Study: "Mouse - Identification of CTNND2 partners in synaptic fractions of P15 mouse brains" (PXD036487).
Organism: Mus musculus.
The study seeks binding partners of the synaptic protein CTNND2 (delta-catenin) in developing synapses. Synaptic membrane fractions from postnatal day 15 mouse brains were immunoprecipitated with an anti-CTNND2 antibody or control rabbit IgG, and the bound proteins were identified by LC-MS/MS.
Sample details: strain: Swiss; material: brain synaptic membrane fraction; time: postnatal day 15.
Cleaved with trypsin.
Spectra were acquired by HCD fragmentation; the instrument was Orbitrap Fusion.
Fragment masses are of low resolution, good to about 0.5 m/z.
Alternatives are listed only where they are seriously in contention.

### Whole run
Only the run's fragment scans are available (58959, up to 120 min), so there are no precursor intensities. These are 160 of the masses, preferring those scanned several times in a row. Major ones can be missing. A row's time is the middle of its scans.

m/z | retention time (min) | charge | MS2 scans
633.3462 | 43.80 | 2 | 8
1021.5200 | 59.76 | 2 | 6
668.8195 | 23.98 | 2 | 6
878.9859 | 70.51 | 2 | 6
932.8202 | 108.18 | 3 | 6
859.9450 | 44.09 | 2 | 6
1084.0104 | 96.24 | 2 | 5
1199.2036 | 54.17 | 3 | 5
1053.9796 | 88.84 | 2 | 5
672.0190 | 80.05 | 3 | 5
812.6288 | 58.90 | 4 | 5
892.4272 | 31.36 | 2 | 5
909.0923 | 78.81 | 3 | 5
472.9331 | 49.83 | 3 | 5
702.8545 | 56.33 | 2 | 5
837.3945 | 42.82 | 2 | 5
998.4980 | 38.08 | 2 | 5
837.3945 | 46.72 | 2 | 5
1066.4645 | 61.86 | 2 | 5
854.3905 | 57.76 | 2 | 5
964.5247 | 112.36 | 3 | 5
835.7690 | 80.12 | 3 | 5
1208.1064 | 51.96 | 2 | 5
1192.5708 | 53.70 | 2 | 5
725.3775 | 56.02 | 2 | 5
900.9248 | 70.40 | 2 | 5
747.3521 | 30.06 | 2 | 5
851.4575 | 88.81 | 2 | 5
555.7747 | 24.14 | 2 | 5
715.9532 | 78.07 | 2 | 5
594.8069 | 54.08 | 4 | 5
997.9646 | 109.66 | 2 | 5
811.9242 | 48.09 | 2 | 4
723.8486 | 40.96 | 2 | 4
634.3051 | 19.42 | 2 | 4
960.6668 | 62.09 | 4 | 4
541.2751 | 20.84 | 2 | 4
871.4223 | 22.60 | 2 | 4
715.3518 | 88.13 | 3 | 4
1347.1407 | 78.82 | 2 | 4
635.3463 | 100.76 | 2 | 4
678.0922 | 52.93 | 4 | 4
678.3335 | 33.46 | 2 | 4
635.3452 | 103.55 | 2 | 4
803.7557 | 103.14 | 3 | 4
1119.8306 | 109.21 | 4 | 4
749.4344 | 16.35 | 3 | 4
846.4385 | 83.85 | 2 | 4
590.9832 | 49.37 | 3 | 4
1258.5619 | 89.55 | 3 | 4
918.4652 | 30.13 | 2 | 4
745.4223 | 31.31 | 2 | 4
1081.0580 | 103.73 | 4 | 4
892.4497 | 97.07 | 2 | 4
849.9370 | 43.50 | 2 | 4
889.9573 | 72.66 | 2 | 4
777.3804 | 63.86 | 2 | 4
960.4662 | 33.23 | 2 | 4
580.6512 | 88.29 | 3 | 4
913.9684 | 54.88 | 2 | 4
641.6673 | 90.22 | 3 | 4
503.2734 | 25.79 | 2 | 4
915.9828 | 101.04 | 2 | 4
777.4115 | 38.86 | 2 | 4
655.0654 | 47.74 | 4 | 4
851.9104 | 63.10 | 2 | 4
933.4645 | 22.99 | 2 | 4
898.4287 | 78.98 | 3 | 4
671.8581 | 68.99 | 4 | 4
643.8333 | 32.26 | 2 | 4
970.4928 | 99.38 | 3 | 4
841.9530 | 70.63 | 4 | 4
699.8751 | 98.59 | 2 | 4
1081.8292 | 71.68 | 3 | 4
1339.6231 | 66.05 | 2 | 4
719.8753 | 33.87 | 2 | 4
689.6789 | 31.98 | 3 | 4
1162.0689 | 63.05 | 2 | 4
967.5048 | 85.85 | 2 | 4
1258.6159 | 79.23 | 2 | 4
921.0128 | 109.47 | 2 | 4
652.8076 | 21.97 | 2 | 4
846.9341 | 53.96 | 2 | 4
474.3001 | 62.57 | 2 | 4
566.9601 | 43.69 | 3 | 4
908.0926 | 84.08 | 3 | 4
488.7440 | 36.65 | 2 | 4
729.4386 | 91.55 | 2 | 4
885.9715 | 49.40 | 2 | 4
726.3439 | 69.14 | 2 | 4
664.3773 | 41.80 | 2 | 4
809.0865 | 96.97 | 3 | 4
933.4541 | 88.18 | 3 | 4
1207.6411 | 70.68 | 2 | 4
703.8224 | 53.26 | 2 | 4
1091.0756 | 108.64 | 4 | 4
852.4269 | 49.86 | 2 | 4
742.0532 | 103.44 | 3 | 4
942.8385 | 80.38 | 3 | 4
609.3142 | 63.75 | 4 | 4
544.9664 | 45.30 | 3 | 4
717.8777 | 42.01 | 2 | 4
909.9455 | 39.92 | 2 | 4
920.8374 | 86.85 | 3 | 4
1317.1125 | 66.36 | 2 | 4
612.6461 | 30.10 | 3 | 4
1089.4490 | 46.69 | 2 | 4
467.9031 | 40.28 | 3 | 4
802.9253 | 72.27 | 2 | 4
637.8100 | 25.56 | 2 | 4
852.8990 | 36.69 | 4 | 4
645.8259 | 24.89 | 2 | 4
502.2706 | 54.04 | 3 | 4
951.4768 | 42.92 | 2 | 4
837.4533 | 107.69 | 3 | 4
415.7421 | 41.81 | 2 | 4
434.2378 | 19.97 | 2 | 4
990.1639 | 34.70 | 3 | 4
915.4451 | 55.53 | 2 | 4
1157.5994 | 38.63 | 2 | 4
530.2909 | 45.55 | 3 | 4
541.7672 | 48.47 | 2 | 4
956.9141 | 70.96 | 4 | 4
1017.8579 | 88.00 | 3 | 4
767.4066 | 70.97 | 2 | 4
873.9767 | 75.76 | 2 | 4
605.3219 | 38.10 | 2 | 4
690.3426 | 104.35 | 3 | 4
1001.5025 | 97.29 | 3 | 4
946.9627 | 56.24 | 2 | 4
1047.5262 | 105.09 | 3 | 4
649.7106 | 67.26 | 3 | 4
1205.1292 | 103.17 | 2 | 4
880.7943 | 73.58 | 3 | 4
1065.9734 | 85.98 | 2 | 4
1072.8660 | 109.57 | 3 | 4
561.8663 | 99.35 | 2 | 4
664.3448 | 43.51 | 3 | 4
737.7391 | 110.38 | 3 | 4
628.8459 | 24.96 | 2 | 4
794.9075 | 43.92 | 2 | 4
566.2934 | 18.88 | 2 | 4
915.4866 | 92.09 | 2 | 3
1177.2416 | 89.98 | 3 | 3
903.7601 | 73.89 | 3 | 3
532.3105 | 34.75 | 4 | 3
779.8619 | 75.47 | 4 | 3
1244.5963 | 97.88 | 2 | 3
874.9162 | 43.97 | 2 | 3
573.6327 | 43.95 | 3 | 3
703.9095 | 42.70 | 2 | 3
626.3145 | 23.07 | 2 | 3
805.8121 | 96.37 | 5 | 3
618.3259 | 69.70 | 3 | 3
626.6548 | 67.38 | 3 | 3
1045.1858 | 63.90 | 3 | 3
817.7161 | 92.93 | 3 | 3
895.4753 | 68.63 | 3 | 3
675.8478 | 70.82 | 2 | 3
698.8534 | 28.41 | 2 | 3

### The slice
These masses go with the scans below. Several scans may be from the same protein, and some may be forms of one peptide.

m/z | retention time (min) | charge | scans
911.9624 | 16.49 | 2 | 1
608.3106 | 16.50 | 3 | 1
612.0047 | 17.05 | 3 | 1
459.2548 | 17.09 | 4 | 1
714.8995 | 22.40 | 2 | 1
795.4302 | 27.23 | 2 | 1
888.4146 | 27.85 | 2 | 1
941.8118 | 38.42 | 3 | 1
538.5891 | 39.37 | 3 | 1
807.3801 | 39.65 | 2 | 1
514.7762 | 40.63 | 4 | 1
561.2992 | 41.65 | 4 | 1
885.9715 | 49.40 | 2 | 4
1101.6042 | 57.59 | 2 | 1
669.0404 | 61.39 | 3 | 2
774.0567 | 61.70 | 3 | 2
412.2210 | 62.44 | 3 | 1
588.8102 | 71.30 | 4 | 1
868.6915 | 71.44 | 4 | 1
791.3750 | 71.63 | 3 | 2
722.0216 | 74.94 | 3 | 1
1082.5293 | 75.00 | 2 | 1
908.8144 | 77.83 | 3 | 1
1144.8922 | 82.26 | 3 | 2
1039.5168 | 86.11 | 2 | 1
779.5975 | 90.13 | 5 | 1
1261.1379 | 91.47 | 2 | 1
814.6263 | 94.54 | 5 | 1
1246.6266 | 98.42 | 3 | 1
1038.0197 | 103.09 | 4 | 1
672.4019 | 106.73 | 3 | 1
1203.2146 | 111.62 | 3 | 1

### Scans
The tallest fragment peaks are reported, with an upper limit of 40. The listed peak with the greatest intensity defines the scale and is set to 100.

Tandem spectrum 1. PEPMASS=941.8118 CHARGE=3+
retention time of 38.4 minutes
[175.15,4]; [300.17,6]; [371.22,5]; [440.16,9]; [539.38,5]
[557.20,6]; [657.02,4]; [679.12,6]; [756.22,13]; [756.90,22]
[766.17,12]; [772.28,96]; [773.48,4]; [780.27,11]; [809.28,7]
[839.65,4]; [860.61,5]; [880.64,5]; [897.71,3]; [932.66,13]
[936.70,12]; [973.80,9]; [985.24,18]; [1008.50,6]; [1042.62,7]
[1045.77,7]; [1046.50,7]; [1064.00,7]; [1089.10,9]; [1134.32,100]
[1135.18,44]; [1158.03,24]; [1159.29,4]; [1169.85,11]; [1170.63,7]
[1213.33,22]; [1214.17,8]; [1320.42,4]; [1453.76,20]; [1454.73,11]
Hits:
* LADVSAPSGGPPPPHSPYSGPPSRGSPVR	90%
Peak assignments:
m/z 1134.32: y23++
m/z 1213.33: y25++
m/z 985.24: y19++ or b21++
m/z 936.70: y18++ or b20++
m/z 1169.85: y24++
m/z 780.27: y24+++ or b9-H2O+
m/z 440.16: y4-H2O+
m/z 809.28: y25+++
m/z 557.20: b6+
m/z 679.12: y13++
m/z 300.17: b3+
m/z 880.64: y27+++
m/z 539.38: b6-H2O+
m/z 657.02: y19+++
m/z 175.15: y1+
m/z 839.65: y16++
m/z 1320.42: y27++

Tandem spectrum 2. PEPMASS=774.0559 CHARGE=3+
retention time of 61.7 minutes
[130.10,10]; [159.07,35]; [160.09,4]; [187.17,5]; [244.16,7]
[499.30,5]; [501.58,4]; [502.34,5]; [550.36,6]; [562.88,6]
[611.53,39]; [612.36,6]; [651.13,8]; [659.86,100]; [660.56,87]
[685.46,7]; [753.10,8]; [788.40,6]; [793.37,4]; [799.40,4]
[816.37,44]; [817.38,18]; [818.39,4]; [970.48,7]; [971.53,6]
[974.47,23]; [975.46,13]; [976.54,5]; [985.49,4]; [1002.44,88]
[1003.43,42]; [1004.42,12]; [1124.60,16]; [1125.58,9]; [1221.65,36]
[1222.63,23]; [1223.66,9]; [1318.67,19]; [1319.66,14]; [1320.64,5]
Hits:
* RQVDEGMWPPPNNLLNQSPK	90%
Peak assignments:
m/z 659.86: y12++
m/z 1002.44: b8+
m/z 816.37: b7+
m/z 1003.43: b8+ iso1
m/z 611.53: y11++
m/z 1221.65: y11+
m/z 159.07: W immonium
m/z 974.47: a8+
m/z 1222.63: y11+ iso1
m/z 1318.67: y12+
m/z 817.38: b7+ iso1
m/z 1124.60: y10+
m/z 1319.66: y12+ iso1
m/z 130.10: y1-NH3+
m/z 1125.58: y10+ iso1
m/z 753.10: y13++
m/z 651.13: y12-H2O++
m/z 685.46: b6+
m/z 244.16: y2+
m/z 550.36: b9++
m/z 562.88: y10++
m/z 788.40: a7+
m/z 499.30: b4+
m/z 501.58: b8++
m/z 985.49: b8-NH3+

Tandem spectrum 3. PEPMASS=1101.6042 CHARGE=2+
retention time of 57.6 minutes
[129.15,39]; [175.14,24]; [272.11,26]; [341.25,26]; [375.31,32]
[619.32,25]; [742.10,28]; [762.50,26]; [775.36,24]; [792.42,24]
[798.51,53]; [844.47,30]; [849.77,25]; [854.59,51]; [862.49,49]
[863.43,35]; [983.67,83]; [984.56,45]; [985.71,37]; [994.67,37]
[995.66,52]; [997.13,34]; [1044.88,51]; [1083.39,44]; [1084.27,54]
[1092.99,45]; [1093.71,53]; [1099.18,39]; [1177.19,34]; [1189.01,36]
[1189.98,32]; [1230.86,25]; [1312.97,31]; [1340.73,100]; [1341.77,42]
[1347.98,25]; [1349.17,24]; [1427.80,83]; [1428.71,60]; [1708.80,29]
Hits:
* LTMGMLKSPNTAILIKDEAR	90%
Peak assignments:
m/z 1340.73: y12+
m/z 1427.80: y13+
m/z 1428.71: y13+ iso1
m/z 1044.88: y19++
m/z 862.49: b8+
m/z 1092.99: precursor-H2O++
m/z 1341.77: y12+ iso1
m/z 994.67: y18++
m/z 375.31: y3+
m/z 844.47: y7+
m/z 619.32: a6+
m/z 775.36: b7+
m/z 175.14: y1+

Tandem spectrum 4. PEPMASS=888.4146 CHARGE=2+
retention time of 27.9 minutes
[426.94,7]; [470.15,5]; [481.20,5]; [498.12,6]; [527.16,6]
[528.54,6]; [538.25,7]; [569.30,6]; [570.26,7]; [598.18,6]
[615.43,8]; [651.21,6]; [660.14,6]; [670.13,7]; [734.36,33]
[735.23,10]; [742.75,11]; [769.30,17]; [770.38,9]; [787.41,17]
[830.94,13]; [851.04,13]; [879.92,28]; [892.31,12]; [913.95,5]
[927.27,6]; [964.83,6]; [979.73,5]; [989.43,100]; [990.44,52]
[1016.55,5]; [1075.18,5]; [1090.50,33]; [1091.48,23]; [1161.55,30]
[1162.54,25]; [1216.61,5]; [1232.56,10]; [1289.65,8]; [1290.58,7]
Hits:
* VEGSNGAATPSAPVCGSGSK	90%
Peak assignments:
m/z 989.43: y11+
m/z 990.44: y11+ iso1
m/z 1090.50: y12+
m/z 734.36: y8+
m/z 1161.55: y13+
m/z 1162.54: y13+ iso1
m/z 1091.48: y12+ iso1
m/z 787.41: b9+ or y9-H2O+
m/z 769.30: b9-H2O+
m/z 892.31: y10+
m/z 735.23: y8+ iso1
m/z 1232.56: y14+
m/z 1289.65: y15+
m/z 538.25: y6+
m/z 1290.58: y15+ iso1
m/z 598.18: b7-NH3+
m/z 527.16: b6-NH3+
m/z 470.15: b5-NH3+

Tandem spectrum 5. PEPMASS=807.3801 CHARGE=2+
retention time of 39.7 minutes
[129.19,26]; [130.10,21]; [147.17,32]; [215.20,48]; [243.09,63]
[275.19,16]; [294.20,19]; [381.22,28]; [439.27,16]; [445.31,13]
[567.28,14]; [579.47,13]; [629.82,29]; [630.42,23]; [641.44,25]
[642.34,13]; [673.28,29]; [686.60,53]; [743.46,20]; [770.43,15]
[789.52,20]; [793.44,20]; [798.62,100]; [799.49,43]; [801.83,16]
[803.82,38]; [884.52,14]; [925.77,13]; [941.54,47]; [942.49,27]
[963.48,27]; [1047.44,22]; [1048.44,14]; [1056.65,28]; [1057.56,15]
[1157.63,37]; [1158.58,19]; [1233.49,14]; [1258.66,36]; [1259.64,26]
Hits:
* MREQQPNYWSFK	99%
Peak assignments:
m/z 798.62: precursor-H2O++
m/z 941.54: y7+
m/z 147.17: y1+
m/z 673.28: b5+
m/z 381.22: y3+
m/z 942.49: y7+ iso1
m/z 129.19: y1-H2O+
m/z 1047.44: b8+
m/z 294.20: y2+
m/z 770.43: b6+
m/z 567.28: y4+
m/z 1233.49: b9+
m/z 1048.44: b8+ iso1
m/z 884.52: b7+

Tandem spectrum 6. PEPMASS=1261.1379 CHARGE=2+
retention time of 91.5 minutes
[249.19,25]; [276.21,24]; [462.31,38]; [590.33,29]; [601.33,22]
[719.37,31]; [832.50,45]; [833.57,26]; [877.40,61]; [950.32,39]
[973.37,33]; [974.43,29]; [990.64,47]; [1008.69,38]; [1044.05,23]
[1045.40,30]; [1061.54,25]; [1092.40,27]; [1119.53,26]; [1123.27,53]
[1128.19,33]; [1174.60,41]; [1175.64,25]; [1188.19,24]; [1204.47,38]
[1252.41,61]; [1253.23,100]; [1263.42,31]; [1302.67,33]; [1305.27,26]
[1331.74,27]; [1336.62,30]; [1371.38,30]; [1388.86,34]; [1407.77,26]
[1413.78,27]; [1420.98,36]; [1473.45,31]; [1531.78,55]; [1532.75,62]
Hits:
* YLNDEELITQQLNDLEKSVEK	99%
Peak assignments:
m/z 1532.75: y13+ iso1
m/z 877.40: b7+
m/z 1252.41: precursor-H2O++
m/z 1531.78: y13+
m/z 1123.27: y19++
m/z 990.64: b8+
m/z 832.50: y7+
m/z 1174.60: y10+
m/z 462.31: y4+
m/z 1008.69: y17++
m/z 1302.67: y11+
m/z 973.37: b8-NH3+
m/z 719.37: y6+
m/z 590.33: y5+
m/z 1413.78: y12-NH3+
m/z 833.57: y7+ iso1
m/z 1175.64: y10+ iso1
m/z 1061.54: y9+
m/z 249.19: a2+
m/z 1188.19: b20++
m/z 276.21: y2+

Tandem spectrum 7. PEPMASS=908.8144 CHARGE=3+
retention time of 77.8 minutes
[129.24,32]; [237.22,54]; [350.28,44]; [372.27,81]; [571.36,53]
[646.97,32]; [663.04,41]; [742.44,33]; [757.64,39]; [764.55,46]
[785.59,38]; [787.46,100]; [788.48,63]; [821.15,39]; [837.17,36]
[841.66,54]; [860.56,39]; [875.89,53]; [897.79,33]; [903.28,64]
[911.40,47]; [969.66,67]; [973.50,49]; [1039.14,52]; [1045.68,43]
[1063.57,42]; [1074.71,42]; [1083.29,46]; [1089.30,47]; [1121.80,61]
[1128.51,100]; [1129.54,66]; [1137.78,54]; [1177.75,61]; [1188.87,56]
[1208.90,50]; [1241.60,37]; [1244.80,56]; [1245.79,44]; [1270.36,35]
Hits:
* VHITHEVSSLDTLHALIAHMFPQK	90%
Peak assignments:
m/z 787.46: y6+
m/z 372.27: y3+
m/z 969.66: b18++
m/z 788.48: y6+ iso1
m/z 1244.80: y22++
m/z 237.22: b2+
m/z 1137.78: y20++
m/z 875.89: y23+++
m/z 911.40: y16++
m/z 350.28: b3+
m/z 821.15: b15++
m/z 785.59: b14++
m/z 646.97: b18+++ or y11++

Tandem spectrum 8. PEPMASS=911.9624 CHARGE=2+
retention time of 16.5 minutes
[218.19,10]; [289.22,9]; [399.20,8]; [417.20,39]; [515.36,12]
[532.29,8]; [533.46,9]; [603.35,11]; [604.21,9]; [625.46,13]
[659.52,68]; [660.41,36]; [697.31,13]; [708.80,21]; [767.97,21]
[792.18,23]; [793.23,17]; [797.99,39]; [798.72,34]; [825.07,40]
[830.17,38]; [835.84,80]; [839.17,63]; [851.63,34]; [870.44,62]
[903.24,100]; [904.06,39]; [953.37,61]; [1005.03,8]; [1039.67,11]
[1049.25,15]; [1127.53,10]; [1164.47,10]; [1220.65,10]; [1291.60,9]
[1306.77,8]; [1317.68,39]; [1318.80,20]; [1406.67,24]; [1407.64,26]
Hits:
* SSRHTQGAQPGLADQAAK	99%
Peak assignments:
m/z 903.24: precursor-H2O++
m/z 839.17: b17++
m/z 870.44: y9+
m/z 953.37: b9+
m/z 825.07: y16++
m/z 417.20: y4+
m/z 1407.64: b14+ iso1
m/z 1406.67: b14+
m/z 767.97: b15++
m/z 697.31: b6+
m/z 603.35: y6+
m/z 1220.65: b12+
m/z 218.19: y2+
m/z 1291.60: b13+
m/z 289.22: y3+
m/z 399.20: y4-H2O+
m/z 532.29: y5+

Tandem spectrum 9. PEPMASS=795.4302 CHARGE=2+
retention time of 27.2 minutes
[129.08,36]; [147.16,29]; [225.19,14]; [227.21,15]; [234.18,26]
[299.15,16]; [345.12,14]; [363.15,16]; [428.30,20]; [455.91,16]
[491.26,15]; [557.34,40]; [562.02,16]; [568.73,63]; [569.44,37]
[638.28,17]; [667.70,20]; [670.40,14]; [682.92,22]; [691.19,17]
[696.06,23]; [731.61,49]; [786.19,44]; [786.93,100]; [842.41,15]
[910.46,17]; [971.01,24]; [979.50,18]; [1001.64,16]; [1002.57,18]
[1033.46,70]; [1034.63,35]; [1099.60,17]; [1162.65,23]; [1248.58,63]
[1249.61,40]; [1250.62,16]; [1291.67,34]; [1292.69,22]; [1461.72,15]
Hits:
* KAVEEPLNAFKESK	99%
Peak assignments:
m/z 1033.46: y9+
m/z 731.61: y13++
m/z 786.19: precursor-H2O++
m/z 557.34: b5+
m/z 129.08: y1-H2O+
m/z 1034.63: y9+ iso1
m/z 1291.67: y11+
m/z 147.16: y1+
m/z 234.18: y2+
m/z 696.06: y12++
m/z 1162.65: y10+
m/z 1292.69: y11+ iso1
m/z 428.30: b4+
m/z 1099.60: b10+
m/z 638.28: y5+
m/z 363.15: y3+
m/z 299.15: b3+
m/z 491.26: y4+
m/z 1461.72: y13+
m/z 345.12: y3-H2O+

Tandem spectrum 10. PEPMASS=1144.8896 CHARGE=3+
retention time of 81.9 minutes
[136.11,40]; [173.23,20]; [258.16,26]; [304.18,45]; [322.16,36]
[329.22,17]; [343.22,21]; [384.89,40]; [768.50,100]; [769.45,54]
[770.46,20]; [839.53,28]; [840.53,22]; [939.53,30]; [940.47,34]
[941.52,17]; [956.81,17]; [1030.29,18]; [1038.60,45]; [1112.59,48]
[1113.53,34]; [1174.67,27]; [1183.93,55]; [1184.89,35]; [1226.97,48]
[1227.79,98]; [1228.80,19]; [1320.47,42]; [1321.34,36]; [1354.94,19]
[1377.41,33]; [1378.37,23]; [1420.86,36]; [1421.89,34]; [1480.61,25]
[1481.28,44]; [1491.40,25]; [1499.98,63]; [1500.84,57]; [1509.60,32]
Hits:
* ASYIGTSNWSGSYFTETAGTSLLVTQNGHGGLR	90%
Peak assignments:
m/z 1499.98: y29++
m/z 1183.93: y23++
m/z 1226.97: y24++
m/z 304.18: b3-H2O+
m/z 1038.60: y10+
m/z 1320.47: y25++
m/z 136.11: Y immonium
m/z 322.16: b3+
m/z 1420.86: y27++
m/z 1377.41: y26++
m/z 1509.60: y15+
m/z 939.53: y9+
m/z 1174.67: y23-H2O++
m/z 173.23: y3++
m/z 1030.29: y20++
m/z 956.81: y19++

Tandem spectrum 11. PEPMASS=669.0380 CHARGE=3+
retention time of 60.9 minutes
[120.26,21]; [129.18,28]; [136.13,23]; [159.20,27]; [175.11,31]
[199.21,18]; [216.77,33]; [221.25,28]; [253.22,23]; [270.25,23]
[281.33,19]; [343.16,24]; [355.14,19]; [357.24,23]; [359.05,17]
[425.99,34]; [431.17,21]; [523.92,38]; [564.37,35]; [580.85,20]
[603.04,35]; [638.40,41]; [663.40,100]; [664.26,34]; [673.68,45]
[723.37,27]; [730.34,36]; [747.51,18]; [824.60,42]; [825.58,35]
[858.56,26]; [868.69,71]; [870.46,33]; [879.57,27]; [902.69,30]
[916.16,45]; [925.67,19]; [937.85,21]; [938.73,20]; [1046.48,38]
Hits:
* LRSPGVLFLQFGEETRR	99%
Peak assignments:
m/z 663.40: precursor-H2O+++
m/z 868.69: y15++
m/z 916.16: b16++
m/z 216.77: y3++
m/z 870.46: b8+
m/z 175.11: y1+
m/z 723.37: b7+
m/z 253.22: b2-NH3+
m/z 357.24: b3+
m/z 270.25: b2+
m/z 120.26: F immonium
m/z 281.33: y4++
m/z 747.51: y6+

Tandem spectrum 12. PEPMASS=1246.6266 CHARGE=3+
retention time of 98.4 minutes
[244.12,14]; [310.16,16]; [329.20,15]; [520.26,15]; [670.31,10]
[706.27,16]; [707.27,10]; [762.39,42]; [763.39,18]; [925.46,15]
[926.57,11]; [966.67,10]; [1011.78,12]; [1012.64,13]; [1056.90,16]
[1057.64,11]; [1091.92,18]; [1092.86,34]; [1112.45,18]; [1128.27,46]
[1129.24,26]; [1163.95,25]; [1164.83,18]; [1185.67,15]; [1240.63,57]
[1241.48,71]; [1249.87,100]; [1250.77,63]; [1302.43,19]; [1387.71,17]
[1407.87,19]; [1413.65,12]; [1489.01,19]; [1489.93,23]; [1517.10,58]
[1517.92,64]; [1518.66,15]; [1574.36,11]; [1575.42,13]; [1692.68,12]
Hits:
* GEGLYADPYGLLHEGRLSLAAAAGDPFAYPGAGGLYK	90%
Peak assignments:
m/z 1249.87: b25++
m/z 1517.10: y30++
m/z 1240.63: y12+
m/z 1128.27: b22++
m/z 762.39: y8+
m/z 1092.86: b21++
m/z 1163.95: b23++
m/z 1489.01: b29++
m/z 1112.45: y23++
m/z 763.39: y8+ iso1
m/z 706.27: b7+
m/z 310.16: y2+
m/z 1056.90: b20++
m/z 520.26: b5+
m/z 925.46: y9+
m/z 329.20: a4+
m/z 244.12: b3+
m/z 1012.64: b19-H2O++
m/z 1011.78: y30+++
m/z 1574.36: y31++
m/z 926.57: y9+ iso1

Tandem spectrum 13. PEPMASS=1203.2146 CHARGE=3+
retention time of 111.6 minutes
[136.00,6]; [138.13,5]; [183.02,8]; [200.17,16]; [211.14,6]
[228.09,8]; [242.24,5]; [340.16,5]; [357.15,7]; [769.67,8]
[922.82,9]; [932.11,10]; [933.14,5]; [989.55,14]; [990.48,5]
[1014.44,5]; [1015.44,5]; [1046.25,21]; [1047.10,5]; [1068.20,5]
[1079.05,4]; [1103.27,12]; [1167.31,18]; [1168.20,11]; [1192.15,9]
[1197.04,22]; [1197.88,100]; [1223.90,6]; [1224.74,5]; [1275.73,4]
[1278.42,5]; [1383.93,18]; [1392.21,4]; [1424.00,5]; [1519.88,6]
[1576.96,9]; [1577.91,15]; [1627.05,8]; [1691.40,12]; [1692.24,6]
Hits:
* QVEVD(-18.01)CQQCM(+15.99)LEILDTAGTEQFTAMRDLYMK	30%
Peak assignments:
m/z 1046.25: y18++
m/z 1167.31: y20++ or b21++
m/z 200.17: a2+
m/z 989.55: y17++
m/z 1103.27: b20++
m/z 932.11: y16++
m/z 1576.96: y27++
m/z 922.82: y16-H2O++
m/z 228.09: b2+
m/z 357.15: b3+
m/z 1223.90: y21++
m/z 211.14: b2-NH3+
m/z 136.00: Y immonium
m/z 340.16: b3-NH3+
m/z 1392.21: b25++

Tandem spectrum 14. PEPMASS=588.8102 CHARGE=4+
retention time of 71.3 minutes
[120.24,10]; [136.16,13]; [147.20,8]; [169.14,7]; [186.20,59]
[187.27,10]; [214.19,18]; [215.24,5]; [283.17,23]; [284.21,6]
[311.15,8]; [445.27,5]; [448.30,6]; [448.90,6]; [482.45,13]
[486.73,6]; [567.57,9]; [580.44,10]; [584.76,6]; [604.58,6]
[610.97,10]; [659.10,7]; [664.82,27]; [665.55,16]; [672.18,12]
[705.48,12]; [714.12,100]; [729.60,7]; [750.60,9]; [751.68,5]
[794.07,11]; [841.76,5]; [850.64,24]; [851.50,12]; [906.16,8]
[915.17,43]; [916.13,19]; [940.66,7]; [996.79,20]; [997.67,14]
Hits:
* NVFYELEDVRDIQDRSIIK	99%
Peak assignments:
m/z 714.12: y17+++
m/z 186.20: a2+
m/z 915.17: y15++
m/z 664.82: y16+++
m/z 850.64: y14++
m/z 996.79: y16++
m/z 214.19: b2+
m/z 136.16: Y immonium
m/z 672.18: y11++
m/z 794.07: y13++
m/z 120.24: F immonium
m/z 567.57: y14+++
m/z 906.16: y15-H2O++
m/z 147.20: y1+
m/z 729.60: y12++

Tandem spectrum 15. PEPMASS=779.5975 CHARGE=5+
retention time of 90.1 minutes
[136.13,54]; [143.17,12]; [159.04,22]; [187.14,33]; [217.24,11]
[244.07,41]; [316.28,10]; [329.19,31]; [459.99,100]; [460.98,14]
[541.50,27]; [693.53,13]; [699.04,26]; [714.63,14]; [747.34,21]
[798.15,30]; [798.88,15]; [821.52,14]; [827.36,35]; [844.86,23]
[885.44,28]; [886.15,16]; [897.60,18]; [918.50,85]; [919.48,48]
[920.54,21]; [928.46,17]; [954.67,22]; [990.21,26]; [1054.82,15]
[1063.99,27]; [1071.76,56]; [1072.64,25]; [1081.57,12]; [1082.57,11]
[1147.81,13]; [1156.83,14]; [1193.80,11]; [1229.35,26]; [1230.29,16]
Against scan 12, this peptide measures about 156.09 Da heavier. Shared peaks include scan 12's b3+. Shifted by that mass: scan 12's y8+ to 918.50 (y9+ here), y9+ to 1081.57 (y10+ here).
Hits:
* GEGLYADPYGLLHEGRLSLAAAAGDPFAYPGAGGLYKR	60%
Peak assignments:
m/z 459.99: y9++
m/z 918.50: y9+
m/z 136.13: Y immonium
m/z 919.48: y9+ iso1
m/z 244.07: b3+
m/z 187.14: b2+
m/z 329.19: a4+
m/z 541.50: y10++
m/z 699.04: y13++
m/z 159.04: a2+
m/z 821.52: y8+
m/z 693.53: y6+
m/z 1081.57: y10+

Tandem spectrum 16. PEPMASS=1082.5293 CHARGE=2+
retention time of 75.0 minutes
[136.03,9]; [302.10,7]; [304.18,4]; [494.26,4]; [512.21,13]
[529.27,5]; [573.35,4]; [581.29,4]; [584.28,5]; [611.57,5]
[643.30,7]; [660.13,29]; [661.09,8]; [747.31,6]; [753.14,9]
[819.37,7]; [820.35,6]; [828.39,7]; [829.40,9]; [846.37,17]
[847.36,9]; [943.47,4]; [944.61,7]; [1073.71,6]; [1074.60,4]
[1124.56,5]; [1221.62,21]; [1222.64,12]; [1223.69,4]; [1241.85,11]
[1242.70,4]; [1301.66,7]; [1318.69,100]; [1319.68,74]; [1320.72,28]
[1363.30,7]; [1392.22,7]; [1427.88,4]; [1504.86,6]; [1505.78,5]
Compared with scan 2, the neutral mass is about 156.10 Da lighter. Shared peaks include scan 2's y10+, y11+, y11++, y12+ and y13++. Moved by the same mass: scan 2's b6+ to 529.27 (b5+ here), b8+ to 846.37 (b7+ here).
Hits:
* QVDEGMWPPPNNLLNQSPK	90%
Peak assignments:
m/z 1318.69: y12+
m/z 1319.68: y12+ iso1
m/z 660.13: b6+ or y12++
m/z 1221.62: y11+
m/z 846.37: b7+
m/z 512.21: b5-NH3+
m/z 1222.64: y11+ iso1
m/z 829.40: b7-NH3+
m/z 847.36: b7+ iso1
m/z 753.14: y13++
m/z 828.39: b7-H2O+
m/z 643.30: b6-NH3+
m/z 1301.66: y12-NH3+
m/z 1504.86: y13+
m/z 1073.71: precursor-H2O++
m/z 1505.78: y13+ iso1
m/z 611.57: y11++
m/z 529.27: b5+
m/z 1124.56: y10+
m/z 943.47: b8+
m/z 573.35: y5+

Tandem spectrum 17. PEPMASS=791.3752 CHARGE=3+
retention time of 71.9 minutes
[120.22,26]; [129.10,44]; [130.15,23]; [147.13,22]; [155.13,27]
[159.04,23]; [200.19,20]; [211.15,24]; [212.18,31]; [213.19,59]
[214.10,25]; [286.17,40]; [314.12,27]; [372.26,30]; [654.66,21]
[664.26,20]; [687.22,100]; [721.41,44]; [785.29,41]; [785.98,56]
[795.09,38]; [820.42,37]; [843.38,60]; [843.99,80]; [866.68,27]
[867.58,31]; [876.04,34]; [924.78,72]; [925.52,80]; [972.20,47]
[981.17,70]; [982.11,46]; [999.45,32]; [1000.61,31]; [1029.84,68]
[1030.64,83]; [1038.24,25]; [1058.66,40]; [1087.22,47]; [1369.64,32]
Hits:
* AGAGGPLYGDGYGFRLPPSS(+79.97)PQK	80%
* AGAGGPLYGDGYGFRLPPS(+79.97)SPQK	5%
Too few site-determining ions to place the modification firmly.
Peak assignments (best match):
m/z 687.22: y18+++ or b8+
m/z 924.78: y16++
m/z 981.17: y18-H3PO4++ or y17++
m/z 1029.84: y18++
m/z 843.38: y15++
m/z 1087.22: y20++
m/z 129.10: b2+ or y1-H2O+
m/z 1058.66: y19++
m/z 820.42: y7+
m/z 876.04: y16-H3PO4++
m/z 372.26: y3+
m/z 314.12: b5+
m/z 120.22: F immonium
m/z 1038.24: y20-H3PO4++
m/z 147.13: y1+
m/z 654.66: y17+++ or y18-H3PO4+++
m/z 200.19: b3+

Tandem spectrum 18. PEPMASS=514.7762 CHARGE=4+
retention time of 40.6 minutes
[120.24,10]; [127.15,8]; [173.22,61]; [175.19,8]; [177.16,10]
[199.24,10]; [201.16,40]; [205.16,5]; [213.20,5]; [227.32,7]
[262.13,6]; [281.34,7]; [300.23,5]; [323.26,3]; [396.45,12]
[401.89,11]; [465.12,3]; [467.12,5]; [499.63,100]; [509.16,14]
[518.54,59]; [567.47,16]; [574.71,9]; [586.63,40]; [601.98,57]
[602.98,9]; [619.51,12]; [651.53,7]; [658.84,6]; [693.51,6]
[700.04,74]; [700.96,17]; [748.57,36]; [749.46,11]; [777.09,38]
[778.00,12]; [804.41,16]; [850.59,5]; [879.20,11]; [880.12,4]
Hits:
* SLVGFGPPVPAKDTETRER	99%
Peak assignments:
m/z 499.63: y13+++
m/z 700.04: y12++
m/z 173.22: a2+
m/z 518.54: y14+++
m/z 601.98: y10++
m/z 586.63: y16+++
m/z 201.16: b2+
m/z 777.09: y14++
m/z 748.57: y13++ or b15++
m/z 396.45: y6++
m/z 619.51: y17+++
m/z 879.20: y16++
m/z 401.89: y10+++
m/z 120.24: F immonium
m/z 175.19: y1+
m/z 651.53: y11++
m/z 300.23: b3+
m/z 850.59: y15++

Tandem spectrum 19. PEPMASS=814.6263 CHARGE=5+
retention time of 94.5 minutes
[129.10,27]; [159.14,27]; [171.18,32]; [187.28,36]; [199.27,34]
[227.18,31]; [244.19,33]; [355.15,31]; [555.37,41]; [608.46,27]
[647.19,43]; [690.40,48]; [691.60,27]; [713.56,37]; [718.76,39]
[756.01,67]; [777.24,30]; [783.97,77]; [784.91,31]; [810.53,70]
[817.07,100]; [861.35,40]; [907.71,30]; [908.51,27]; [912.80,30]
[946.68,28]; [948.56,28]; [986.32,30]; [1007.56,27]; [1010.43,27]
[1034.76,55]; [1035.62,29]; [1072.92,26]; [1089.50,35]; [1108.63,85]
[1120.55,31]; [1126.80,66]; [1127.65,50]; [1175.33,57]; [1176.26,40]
Hits:
* VAAETDFSKGLDFEIPPPSPPLNLHELSGPAEGTPLTPK	90%
Peak assignments:
m/z 783.97: y23+++
m/z 756.01: b14++
m/z 1126.80: y22++
m/z 1175.33: y23++
m/z 1034.76: y20++
m/z 690.40: y20+++
m/z 555.37: y5+
m/z 861.35: b16++
m/z 713.56: y7+
m/z 244.19: y2+
m/z 171.18: b2+
m/z 986.32: y19++
m/z 129.10: y1-H2O+
m/z 1010.43: y10+

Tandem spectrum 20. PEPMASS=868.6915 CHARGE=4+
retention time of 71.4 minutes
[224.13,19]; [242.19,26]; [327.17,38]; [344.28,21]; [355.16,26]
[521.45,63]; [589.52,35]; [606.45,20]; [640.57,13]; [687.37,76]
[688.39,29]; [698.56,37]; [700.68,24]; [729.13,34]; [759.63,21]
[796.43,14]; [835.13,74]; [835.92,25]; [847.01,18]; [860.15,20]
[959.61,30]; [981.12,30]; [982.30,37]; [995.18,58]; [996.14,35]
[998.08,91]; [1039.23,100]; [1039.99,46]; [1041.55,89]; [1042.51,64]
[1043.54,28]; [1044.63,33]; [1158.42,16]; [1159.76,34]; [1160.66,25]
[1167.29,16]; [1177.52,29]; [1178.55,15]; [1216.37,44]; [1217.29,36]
Hits:
* RLNNLSPASHLASSS(+79.97)PPPGLPSGLPSGLPSGSPSR	20%
* RLNNLS(+79.97)PASHLASSSPPPGLPSGLPSGLPSGSPSR	15%
* RLNNLSPAS(+79.97)HLASSSPPPGLPSGLPSGLPSGSPSR	10%
* RLNNLSPASHLAS(+79.97)SSPPPGLPSGLPSGLPSGSPSR	5%
Too few site-determining ions to place the modification firmly.
Peak assignments (best match):
m/z 1039.23: b20++
m/z 1041.55: y11+
m/z 687.37: y7+
m/z 1042.51: y11+ iso1
m/z 521.45: y11++
m/z 1216.37: b24++
m/z 698.56: b6+ or y15++
m/z 982.30: b19++
m/z 1159.76: b23++
m/z 688.39: y7+ iso1
m/z 242.19: a2+
m/z 344.28: y7++
m/z 759.63: b15-H3PO4++
m/z 606.45: y13++
m/z 1167.29: b24-H3PO4++

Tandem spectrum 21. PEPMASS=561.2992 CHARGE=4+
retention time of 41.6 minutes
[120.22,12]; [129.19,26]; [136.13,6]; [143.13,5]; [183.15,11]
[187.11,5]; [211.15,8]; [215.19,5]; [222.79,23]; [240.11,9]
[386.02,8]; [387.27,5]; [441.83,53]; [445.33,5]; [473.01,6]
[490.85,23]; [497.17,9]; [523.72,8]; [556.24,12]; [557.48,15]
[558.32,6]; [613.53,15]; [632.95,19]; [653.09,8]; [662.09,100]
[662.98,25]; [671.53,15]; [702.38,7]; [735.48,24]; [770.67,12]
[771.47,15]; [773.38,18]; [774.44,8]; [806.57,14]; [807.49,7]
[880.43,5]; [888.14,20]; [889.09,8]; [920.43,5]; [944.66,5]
Hits:
* KEPLYAAFPGSHLTNGDLRR	99%
Peak assignments:
m/z 662.09: y12++
m/z 441.83: y12+++
m/z 735.48: y13++
m/z 222.79: y3++
m/z 490.85: y13+++
m/z 888.14: y16++
m/z 773.38: b7+
m/z 613.53: y11++
m/z 806.57: y15++
m/z 120.22: F immonium
m/z 240.11: b2-H2O+
m/z 774.44: b7+ iso1
m/z 702.38: b6+
m/z 136.13: Y immonium
m/z 473.01: y8++
m/z 920.43: b8+

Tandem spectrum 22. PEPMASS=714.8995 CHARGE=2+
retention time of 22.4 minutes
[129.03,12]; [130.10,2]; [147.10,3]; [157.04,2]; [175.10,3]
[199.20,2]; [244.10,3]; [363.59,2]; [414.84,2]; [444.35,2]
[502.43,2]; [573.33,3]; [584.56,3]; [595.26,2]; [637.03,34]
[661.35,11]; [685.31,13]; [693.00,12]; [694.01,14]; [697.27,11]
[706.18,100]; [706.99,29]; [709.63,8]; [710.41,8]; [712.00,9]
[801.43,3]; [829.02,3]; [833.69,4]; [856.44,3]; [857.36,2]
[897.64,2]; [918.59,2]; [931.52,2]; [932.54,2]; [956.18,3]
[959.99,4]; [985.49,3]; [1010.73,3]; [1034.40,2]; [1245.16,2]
Hits:
* QRTLVEEERLR	90%
Peak assignments:
m/z 706.18: precursor-H2O++
m/z 685.31: y5-NH3+
m/z 710.41: b6-NH3+
m/z 856.44: b7+
m/z 175.10: y1+
m/z 985.49: b8+
m/z 573.33: y4+
m/z 444.35: y3+
m/z 157.04: y1-H2O+

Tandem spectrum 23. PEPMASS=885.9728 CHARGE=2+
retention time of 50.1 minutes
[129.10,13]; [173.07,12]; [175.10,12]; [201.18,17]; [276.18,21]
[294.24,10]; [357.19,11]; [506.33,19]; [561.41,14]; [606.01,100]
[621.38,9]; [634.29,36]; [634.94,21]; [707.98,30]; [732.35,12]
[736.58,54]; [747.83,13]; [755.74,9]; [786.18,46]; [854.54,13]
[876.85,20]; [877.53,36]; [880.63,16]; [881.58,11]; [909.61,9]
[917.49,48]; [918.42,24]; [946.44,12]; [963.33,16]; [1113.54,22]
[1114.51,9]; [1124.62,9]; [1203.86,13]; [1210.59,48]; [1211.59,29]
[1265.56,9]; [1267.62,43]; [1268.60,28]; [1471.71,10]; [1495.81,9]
Relative to scan 18, this peptide measures about 285.14 Da lighter. The peaks in common include scan 18's b2+ and y1+. Shifted by that mass, divided by the ion's charge: scan 18's y14++ to 634.29 (y12++ here), y15++ to 707.98 (y13++ here), y16++ to 736.58 (y14++ here).
Hits:
* SLVGFGPPVPAKDTETR	99%
Peak assignments:
m/z 606.01: y11++
m/z 736.58: y14++
m/z 1210.59: y11+
m/z 917.49: y8+
m/z 786.18: y15++
m/z 1267.62: y12+
m/z 634.29: y12++
m/z 707.98: y13++
m/z 1211.59: y11+ iso1
m/z 1268.60: y12+ iso1
m/z 918.42: y8+ iso1
m/z 1113.54: y10+
m/z 276.18: y2+
m/z 876.85: precursor-H2O++
m/z 506.33: y4+
m/z 201.18: b2+
m/z 561.41: b6+
m/z 854.54: b9+
m/z 732.35: y6-NH3+
m/z 173.07: a2+
m/z 175.10: y1+
m/z 357.19: b4+
m/z 1471.71: y14+
m/z 1265.56: b13+
m/z 1114.51: y10+ iso1
m/z 621.38: y5+
m/z 1495.81: b15+

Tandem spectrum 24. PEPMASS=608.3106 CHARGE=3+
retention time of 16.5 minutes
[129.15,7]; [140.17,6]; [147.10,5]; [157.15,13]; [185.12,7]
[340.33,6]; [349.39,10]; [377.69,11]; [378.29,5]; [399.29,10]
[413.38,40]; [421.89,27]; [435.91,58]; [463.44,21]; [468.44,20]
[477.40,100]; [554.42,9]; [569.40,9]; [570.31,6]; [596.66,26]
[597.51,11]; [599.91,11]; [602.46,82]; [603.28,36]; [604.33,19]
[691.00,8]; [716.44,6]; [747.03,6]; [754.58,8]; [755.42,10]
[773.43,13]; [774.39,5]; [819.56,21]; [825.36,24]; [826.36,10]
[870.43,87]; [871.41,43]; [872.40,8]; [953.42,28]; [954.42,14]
Same neutral mass as scan 8, in a different charge state and at about the same time. Shared peaks include scan 8's b9+, y6+ and y9+.
Hits:
* SSRHTQGAQPGLADQAAK	99%
Peak assignments:
m/z 477.40: b9++
m/z 870.43: y9+
m/z 602.46: precursor-H2O+++
m/z 435.91: y9++
m/z 871.41: y9+ iso1
m/z 413.38: b8++
m/z 603.28: y6+
m/z 953.42: b9+
m/z 825.36: b8+
m/z 468.44: b9-H2O++
m/z 954.42: b9+ iso1
m/z 773.43: y8+
m/z 377.69: b7++
m/z 826.36: b8+ iso1
m/z 399.29: y4-H2O+
m/z 349.39: b6++
m/z 755.42: y8-H2O+
m/z 569.40: b5+
m/z 554.42: b11++
m/z 129.15: y1-H2O+
m/z 716.44: y7+
m/z 747.03: y15++
m/z 147.10: y1+
m/z 774.39: y8+ iso1

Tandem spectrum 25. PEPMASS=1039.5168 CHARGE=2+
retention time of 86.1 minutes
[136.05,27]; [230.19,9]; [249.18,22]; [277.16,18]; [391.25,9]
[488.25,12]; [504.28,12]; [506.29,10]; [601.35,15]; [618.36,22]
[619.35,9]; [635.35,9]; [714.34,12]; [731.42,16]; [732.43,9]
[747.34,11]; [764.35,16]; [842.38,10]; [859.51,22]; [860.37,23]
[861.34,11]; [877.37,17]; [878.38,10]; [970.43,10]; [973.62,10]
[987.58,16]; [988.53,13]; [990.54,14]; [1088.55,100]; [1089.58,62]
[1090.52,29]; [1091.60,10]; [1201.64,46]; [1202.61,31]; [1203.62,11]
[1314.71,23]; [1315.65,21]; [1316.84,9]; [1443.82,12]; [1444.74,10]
Against scan 6, the neutral mass is about 443.24 Da lighter. The peaks in common include scan 6's b7+ and b8+. Moved by the same mass: that scan's y9+ to 618.36 (y5+ here), y10+ to 731.42 (y6+ here), y11+ to 859.51 (y7+ here), y13+ to 1088.55 (y9+ here).
Hits:
* YLNDEELITQQLNDLEK	99%
Peak assignments:
m/z 1088.55: y9+
m/z 1089.58: y9+ iso1
m/z 1201.64: y10+
m/z 1202.61: y10+ iso1
m/z 860.37: b7-NH3+
m/z 1314.71: y11+
m/z 249.18: a2+
m/z 859.51: y7+
m/z 618.36: y5+
m/z 1315.65: y11+ iso1
m/z 277.16: b2+
m/z 877.37: b7+
m/z 764.35: b6+
m/z 731.42: y6+
m/z 987.58: y8+
m/z 601.35: y5-NH3+ or y10++
m/z 990.54: b8+
m/z 504.28: y4+
m/z 714.34: y6-NH3+
m/z 1443.82: y12+
m/z 488.25: b4-H2O+
m/z 747.34: b6-NH3+
m/z 861.34: b7-NH3+ iso1
m/z 506.29: b4+
m/z 842.38: y7-NH3+
m/z 970.43: y8-NH3+
m/z 1444.74: y12+ iso1
m/z 878.38: b7+ iso1
m/z 1091.60: b9+
m/z 635.35: b5+
m/z 619.35: y5+ iso1
m/z 732.43: y6+ iso1
m/z 391.25: b3+

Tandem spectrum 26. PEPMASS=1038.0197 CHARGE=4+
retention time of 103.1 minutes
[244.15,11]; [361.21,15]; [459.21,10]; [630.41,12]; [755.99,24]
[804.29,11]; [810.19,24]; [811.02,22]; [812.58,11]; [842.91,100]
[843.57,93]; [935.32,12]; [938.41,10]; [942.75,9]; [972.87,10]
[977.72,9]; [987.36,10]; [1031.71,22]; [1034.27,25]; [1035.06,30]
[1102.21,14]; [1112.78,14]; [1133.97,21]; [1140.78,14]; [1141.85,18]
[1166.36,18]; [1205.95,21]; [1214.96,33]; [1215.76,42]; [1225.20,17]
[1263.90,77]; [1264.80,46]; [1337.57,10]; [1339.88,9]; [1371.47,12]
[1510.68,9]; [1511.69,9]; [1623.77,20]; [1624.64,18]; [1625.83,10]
Hits:
* VAAETDFSKGLDFEIPPPSPPLNLHELSGPAEGTPLT(+79.97)PK	30%
* VAAETDFSKGLDFEIPPPSPPLNLHELSGPAEGT(+79.97)PLTPK	15%
* VAAETDFSKGLDFEIPPPS(+79.97)PPLNLHELSGPAEGTPLTPK	10%
Too few site-determining ions to place the modification firmly.
Peak assignments (best match):
m/z 842.91: y24+++
m/z 1263.90: y24++
m/z 1214.96: y23++
m/z 755.99: b14++
m/z 1623.77: b15+
m/z 1624.64: b15+ iso1
m/z 244.15: y2+
m/z 812.58: b15++
m/z 1337.57: b25++
m/z 972.87: y27+++ or b27+++
m/z 1511.69: b14+ iso1
m/z 1510.68: b14+

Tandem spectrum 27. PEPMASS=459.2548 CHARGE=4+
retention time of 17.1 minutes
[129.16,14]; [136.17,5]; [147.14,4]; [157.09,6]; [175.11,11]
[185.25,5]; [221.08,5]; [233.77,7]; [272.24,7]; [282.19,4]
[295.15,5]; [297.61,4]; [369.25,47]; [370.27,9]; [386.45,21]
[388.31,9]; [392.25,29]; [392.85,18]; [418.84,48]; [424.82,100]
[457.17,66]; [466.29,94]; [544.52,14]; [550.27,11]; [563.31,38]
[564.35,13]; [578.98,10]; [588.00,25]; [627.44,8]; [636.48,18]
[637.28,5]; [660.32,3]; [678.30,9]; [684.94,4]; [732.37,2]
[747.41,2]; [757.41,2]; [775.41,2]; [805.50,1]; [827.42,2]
Hits:
* YRTEKPSKSPPPPPPR	99%
Peak assignments:
m/z 424.82: b11+++
m/z 466.29: y4+
m/z 457.17: b12+++
m/z 369.25: y3+
m/z 563.31: y5+
m/z 392.25: b10+++
m/z 588.00: b10++
m/z 386.45: y11+++ or b10-H2O+++
m/z 636.48: b11++
m/z 564.35: y5+ iso1
m/z 550.27: b4+
m/z 175.11: y1+
m/z 578.98: y11++ or b10-H2O++
m/z 388.31: b6++
m/z 370.27: y3+ iso1
m/z 678.30: b5+
m/z 627.44: b11-H2O++
m/z 272.24: y2+
m/z 233.77: y4++
m/z 157.09: y1-H2O+
m/z 185.25: y3++
m/z 684.94: b12++
m/z 282.19: y5++
m/z 775.41: b6+

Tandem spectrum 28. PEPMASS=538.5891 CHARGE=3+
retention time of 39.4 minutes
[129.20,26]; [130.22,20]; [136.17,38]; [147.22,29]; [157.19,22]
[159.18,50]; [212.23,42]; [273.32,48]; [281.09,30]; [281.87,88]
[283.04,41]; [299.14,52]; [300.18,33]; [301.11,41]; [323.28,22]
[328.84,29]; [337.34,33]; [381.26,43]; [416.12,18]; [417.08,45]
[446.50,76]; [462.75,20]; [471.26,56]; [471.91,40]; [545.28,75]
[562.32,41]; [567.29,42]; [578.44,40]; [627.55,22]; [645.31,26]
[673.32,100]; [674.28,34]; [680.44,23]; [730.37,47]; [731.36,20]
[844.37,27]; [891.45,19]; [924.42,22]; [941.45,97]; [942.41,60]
The same neutral mass as scan 5, in a different charge state and at about the same time. Shared peaks include that scan's b5+, y1+, y3+, y4+ and y7+.
Hits:
* MREQQPNYWSFK	99%
Peak assignments:
m/z 673.32: b5+
m/z 941.45: y7+
m/z 545.28: b4+
m/z 942.41: y7+ iso1
m/z 471.26: y7++
m/z 159.18: W immonium
m/z 273.32: b4++
m/z 730.37: y5+
m/z 417.08: b3+
m/z 381.26: y3+
m/z 567.29: y4+
m/z 136.17: Y immonium
m/z 674.28: b5+ iso1
m/z 337.34: b5++
m/z 147.22: y1+
m/z 844.37: y6+
m/z 129.20: y1-H2O+
m/z 645.31: a5+
m/z 924.42: y7-NH3+
m/z 731.36: y5+ iso1

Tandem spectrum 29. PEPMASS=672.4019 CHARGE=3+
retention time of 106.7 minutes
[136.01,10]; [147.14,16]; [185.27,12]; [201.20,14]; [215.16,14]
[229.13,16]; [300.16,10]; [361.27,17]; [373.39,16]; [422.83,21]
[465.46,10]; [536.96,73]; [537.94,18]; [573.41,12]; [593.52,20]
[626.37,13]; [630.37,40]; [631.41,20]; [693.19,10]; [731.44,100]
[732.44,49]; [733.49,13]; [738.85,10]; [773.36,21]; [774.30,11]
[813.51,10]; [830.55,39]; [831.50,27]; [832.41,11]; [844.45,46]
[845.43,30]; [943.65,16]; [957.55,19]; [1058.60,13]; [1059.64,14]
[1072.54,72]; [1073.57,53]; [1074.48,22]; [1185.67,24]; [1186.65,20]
Hits:
* AGVRELFALDLVTGVLTIK	99%
Peak assignments:
m/z 731.44: y7+
m/z 536.96: b10++
m/z 1072.54: b10+
m/z 1073.57: b10+ iso1
m/z 732.44: y7+ iso1
m/z 844.45: b8+
m/z 630.37: y6+
m/z 830.55: y8+
m/z 845.43: b8+ iso1
m/z 831.50: y8+ iso1
m/z 1185.67: b11+
m/z 422.83: b8++
m/z 773.36: b7+
m/z 1186.65: b11+ iso1
m/z 593.52: b11++
m/z 631.41: y6+ iso1
m/z 957.55: b9+
m/z 361.27: y3+
m/z 943.65: y9+
m/z 147.14: y1+
m/z 626.37: b6+
m/z 1058.60: y10+
m/z 573.41: y5+
m/z 774.30: b7+ iso1
m/z 693.19: b13++
m/z 813.51: y8-NH3+

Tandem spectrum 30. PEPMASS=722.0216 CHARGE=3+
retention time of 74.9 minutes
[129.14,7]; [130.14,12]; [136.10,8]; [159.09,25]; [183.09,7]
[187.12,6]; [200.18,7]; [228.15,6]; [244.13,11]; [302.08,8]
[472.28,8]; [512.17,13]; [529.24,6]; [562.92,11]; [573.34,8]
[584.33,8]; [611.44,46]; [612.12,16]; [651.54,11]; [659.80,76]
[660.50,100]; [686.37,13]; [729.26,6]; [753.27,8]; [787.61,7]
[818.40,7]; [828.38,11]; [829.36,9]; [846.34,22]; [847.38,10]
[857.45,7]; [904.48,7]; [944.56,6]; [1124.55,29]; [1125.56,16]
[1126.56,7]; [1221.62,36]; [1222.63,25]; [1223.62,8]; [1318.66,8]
Same neutral mass as scan 16, at another charge and at about the same time. Recurring here: that scan's b5+, b7+, y5+, y10+, y11+, y11++, y12+ and y13++.
Hits:
* QVDEGMWPPPNNLLNQSPK	99%
Peak assignments:
m/z 659.80: y12++
m/z 611.44: y11++
m/z 1221.62: y11+
m/z 1124.55: y10+
m/z 1222.63: y11+ iso1
m/z 159.09: W immonium
m/z 846.34: b7+
m/z 1125.56: y10+ iso1
m/z 686.37: y6+
m/z 130.14: y1-NH3+
m/z 562.92: y10++
m/z 828.38: b7-H2O+
m/z 244.13: y2+
m/z 847.38: b7+ iso1
m/z 1318.66: y12+
m/z 573.34: y5+
m/z 753.27: y13++
m/z 200.18: a2+
m/z 129.14: y1-H2O+
m/z 228.15: b2+
m/z 529.24: b5+

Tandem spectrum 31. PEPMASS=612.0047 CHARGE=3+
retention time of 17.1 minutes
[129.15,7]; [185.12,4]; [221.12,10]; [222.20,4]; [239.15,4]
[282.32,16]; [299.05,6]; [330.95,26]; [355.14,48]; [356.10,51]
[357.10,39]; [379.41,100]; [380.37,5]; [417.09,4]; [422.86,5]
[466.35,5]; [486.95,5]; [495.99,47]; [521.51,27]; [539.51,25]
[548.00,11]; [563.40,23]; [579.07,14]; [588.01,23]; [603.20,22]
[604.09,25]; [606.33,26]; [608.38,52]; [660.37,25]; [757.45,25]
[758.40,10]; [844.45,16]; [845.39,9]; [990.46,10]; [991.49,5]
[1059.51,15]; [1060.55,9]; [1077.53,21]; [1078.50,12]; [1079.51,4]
Same neutral mass as scan 27, in a different charge state and at about the same time. Recurring here: scan 27's b10++, y3++, y4+, y5+ and y5++.
Hits:
* YRTEKPSKSPPPPPPR	99%
Peak assignments:
m/z 379.41: y7++
m/z 495.99: b8++
m/z 521.51: y10-H2O++ or b14+++
m/z 606.33: precursor-H2O+++
m/z 660.37: y6+
m/z 757.45: y7+
m/z 539.51: b9++
m/z 588.01: b10++
m/z 563.40: y5+
m/z 1077.53: b9+
m/z 844.45: y8+ or b7-H2O+
m/z 282.32: y5++
m/z 1059.51: y10+ or b9-H2O+
m/z 579.07: y11++ or b10-H2O++
m/z 1078.50: b9+ iso1
m/z 990.46: b8+
m/z 991.49: b8+ iso1
m/z 466.35: y4+
m/z 185.12: y3++

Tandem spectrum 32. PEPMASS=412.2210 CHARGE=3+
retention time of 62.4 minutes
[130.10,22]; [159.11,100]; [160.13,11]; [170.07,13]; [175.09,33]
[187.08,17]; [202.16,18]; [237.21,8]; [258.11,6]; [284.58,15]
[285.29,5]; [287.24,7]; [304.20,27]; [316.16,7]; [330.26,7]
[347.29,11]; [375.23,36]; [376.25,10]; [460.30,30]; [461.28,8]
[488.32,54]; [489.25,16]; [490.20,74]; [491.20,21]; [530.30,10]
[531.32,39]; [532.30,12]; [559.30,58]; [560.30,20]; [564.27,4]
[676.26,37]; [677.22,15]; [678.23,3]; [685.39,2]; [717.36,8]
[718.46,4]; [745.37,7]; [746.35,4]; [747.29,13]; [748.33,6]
Hits:
* RFALAWWER	99%
Peak assignments:
m/z 159.11: W immonium
m/z 490.20: y3+
m/z 559.30: b5+
m/z 488.32: b4+
m/z 676.26: y4+
m/z 375.23: b3+
m/z 175.09: y1+
m/z 304.20: y2+ or b2+
m/z 491.20: y3+ iso1
m/z 560.30: b5+ iso1
m/z 489.25: b4+ iso1
m/z 677.22: y4+ iso1
m/z 747.29: y5+
m/z 347.29: a3+
m/z 376.25: b3+ iso1
m/z 745.37: b6+
m/z 748.33: y5+ iso1
m/z 746.35: b6+ iso1

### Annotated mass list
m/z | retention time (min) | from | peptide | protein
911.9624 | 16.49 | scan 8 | SSRHTQGAQPGLADQAAK | Srcin1
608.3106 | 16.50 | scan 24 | SSRHTQGAQPGLADQAAK | Srcin1
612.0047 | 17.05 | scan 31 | YRTEKPSKSPPPPPPR | Srcin1
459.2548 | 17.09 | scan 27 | YRTEKPSKSPPPPPPR | Srcin1
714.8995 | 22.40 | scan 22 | QRTLVEEERLR | Srcin1
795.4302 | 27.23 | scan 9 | KAVEEPLNAFKESK | Cd47
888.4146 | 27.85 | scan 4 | VEGSNGAATPSAPVCGSGSK | Srcin1
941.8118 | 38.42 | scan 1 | LADVSAPSGGPPPPHSPYSGPPSRGSPVR | Srcin1
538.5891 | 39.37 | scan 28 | MREQQPNYWSFK | a variant or close relative of Srcin1
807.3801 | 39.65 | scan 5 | MREQQPNYWSFK | a variant or close relative of Srcin1
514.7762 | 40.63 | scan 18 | SLVGFGPPVPAKDTETRER | Srcin1
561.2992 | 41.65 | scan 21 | KEPLYAAFPGSHLTNGDLRR | Srcin1
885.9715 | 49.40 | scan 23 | SLVGFGPPVPAKDTETR | Srcin1
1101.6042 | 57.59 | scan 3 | LTMGMLKSPNTAILIKDEAR | Srcin1
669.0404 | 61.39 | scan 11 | LRSPGVLFLQFGEETRR | Srcin1
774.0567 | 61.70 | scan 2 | RQVDEGMWPPPNNLLNQSPK | Srcin1
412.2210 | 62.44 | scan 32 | RFALAWWER | Srcin1
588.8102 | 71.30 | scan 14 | NVFYELEDVRDIQDRSIIK | Srcin1
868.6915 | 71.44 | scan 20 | RLNNLSPASHLASSS(+79.97)PPPGLPSGLPSGLPSGSPSR (only a guess) | Srcin1, if the peptide is right
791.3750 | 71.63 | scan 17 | AGAGGPLYGDGYGFRLPPSS(+79.97)PQK (site uncertain) | a variant or close relative of Srcin1
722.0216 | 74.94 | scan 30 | QVDEGMWPPPNNLLNQSPK | Srcin1
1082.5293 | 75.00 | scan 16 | QVDEGMWPPPNNLLNQSPK | Srcin1
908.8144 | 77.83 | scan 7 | VHITHEVSSLDTLHALIAHMFPQK | Srcin1
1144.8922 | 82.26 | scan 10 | ASYIGTSNWSGSYFTETAGTSLLVTQNGHGGLR | Pld3
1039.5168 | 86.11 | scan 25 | YLNDEELITQQLNDLEK | Srcin1
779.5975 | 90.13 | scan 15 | GEGLYADPYGLLHEGRLSLAAAAGDPFAYPGAGGLYKR (uncertain) | a variant or close relative of Srcin1, if the peptide is right
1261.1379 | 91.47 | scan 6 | YLNDEELITQQLNDLEKSVEK | Srcin1
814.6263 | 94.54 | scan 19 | VAAETDFSKGLDFEIPPPSPPLNLHELSGPAEGTPLTPK | Srcin1
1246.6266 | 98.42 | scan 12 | GEGLYADPYGLLHEGRLSLAAAAGDPFAYPGAGGLYK | a variant or close relative of Srcin1
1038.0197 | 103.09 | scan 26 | VAAETDFSKGLDFEIPPPSPPLNLHELSGPAEGTPLT(+79.97)PK (only a guess) | Srcin1, if the peptide is right
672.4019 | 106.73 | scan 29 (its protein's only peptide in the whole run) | AGVRELFALDLVTGVLTIK | Pcdhgc3 (rests on one peptide)
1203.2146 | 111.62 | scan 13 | QVEVD(-18.01)CQQCM(+15.99)LEILDTAGTEQFTAMRDLYMK (only a guess) | Rap1a, if the peptide is right

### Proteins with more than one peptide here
- Scans 1, 2, 3, 4, 5, 6, 7, 8, 11, 12, 14, 16, 17, 18, 19, 21, 22, 23, 24, 25, 27, 28, 30, 31 and 32: 21 peptides of SRC kinase signaling inhibitor 1 (Srcin1, Q9QWI6) or of its close relatives. Scans 15, 20 and 26 may belong here too.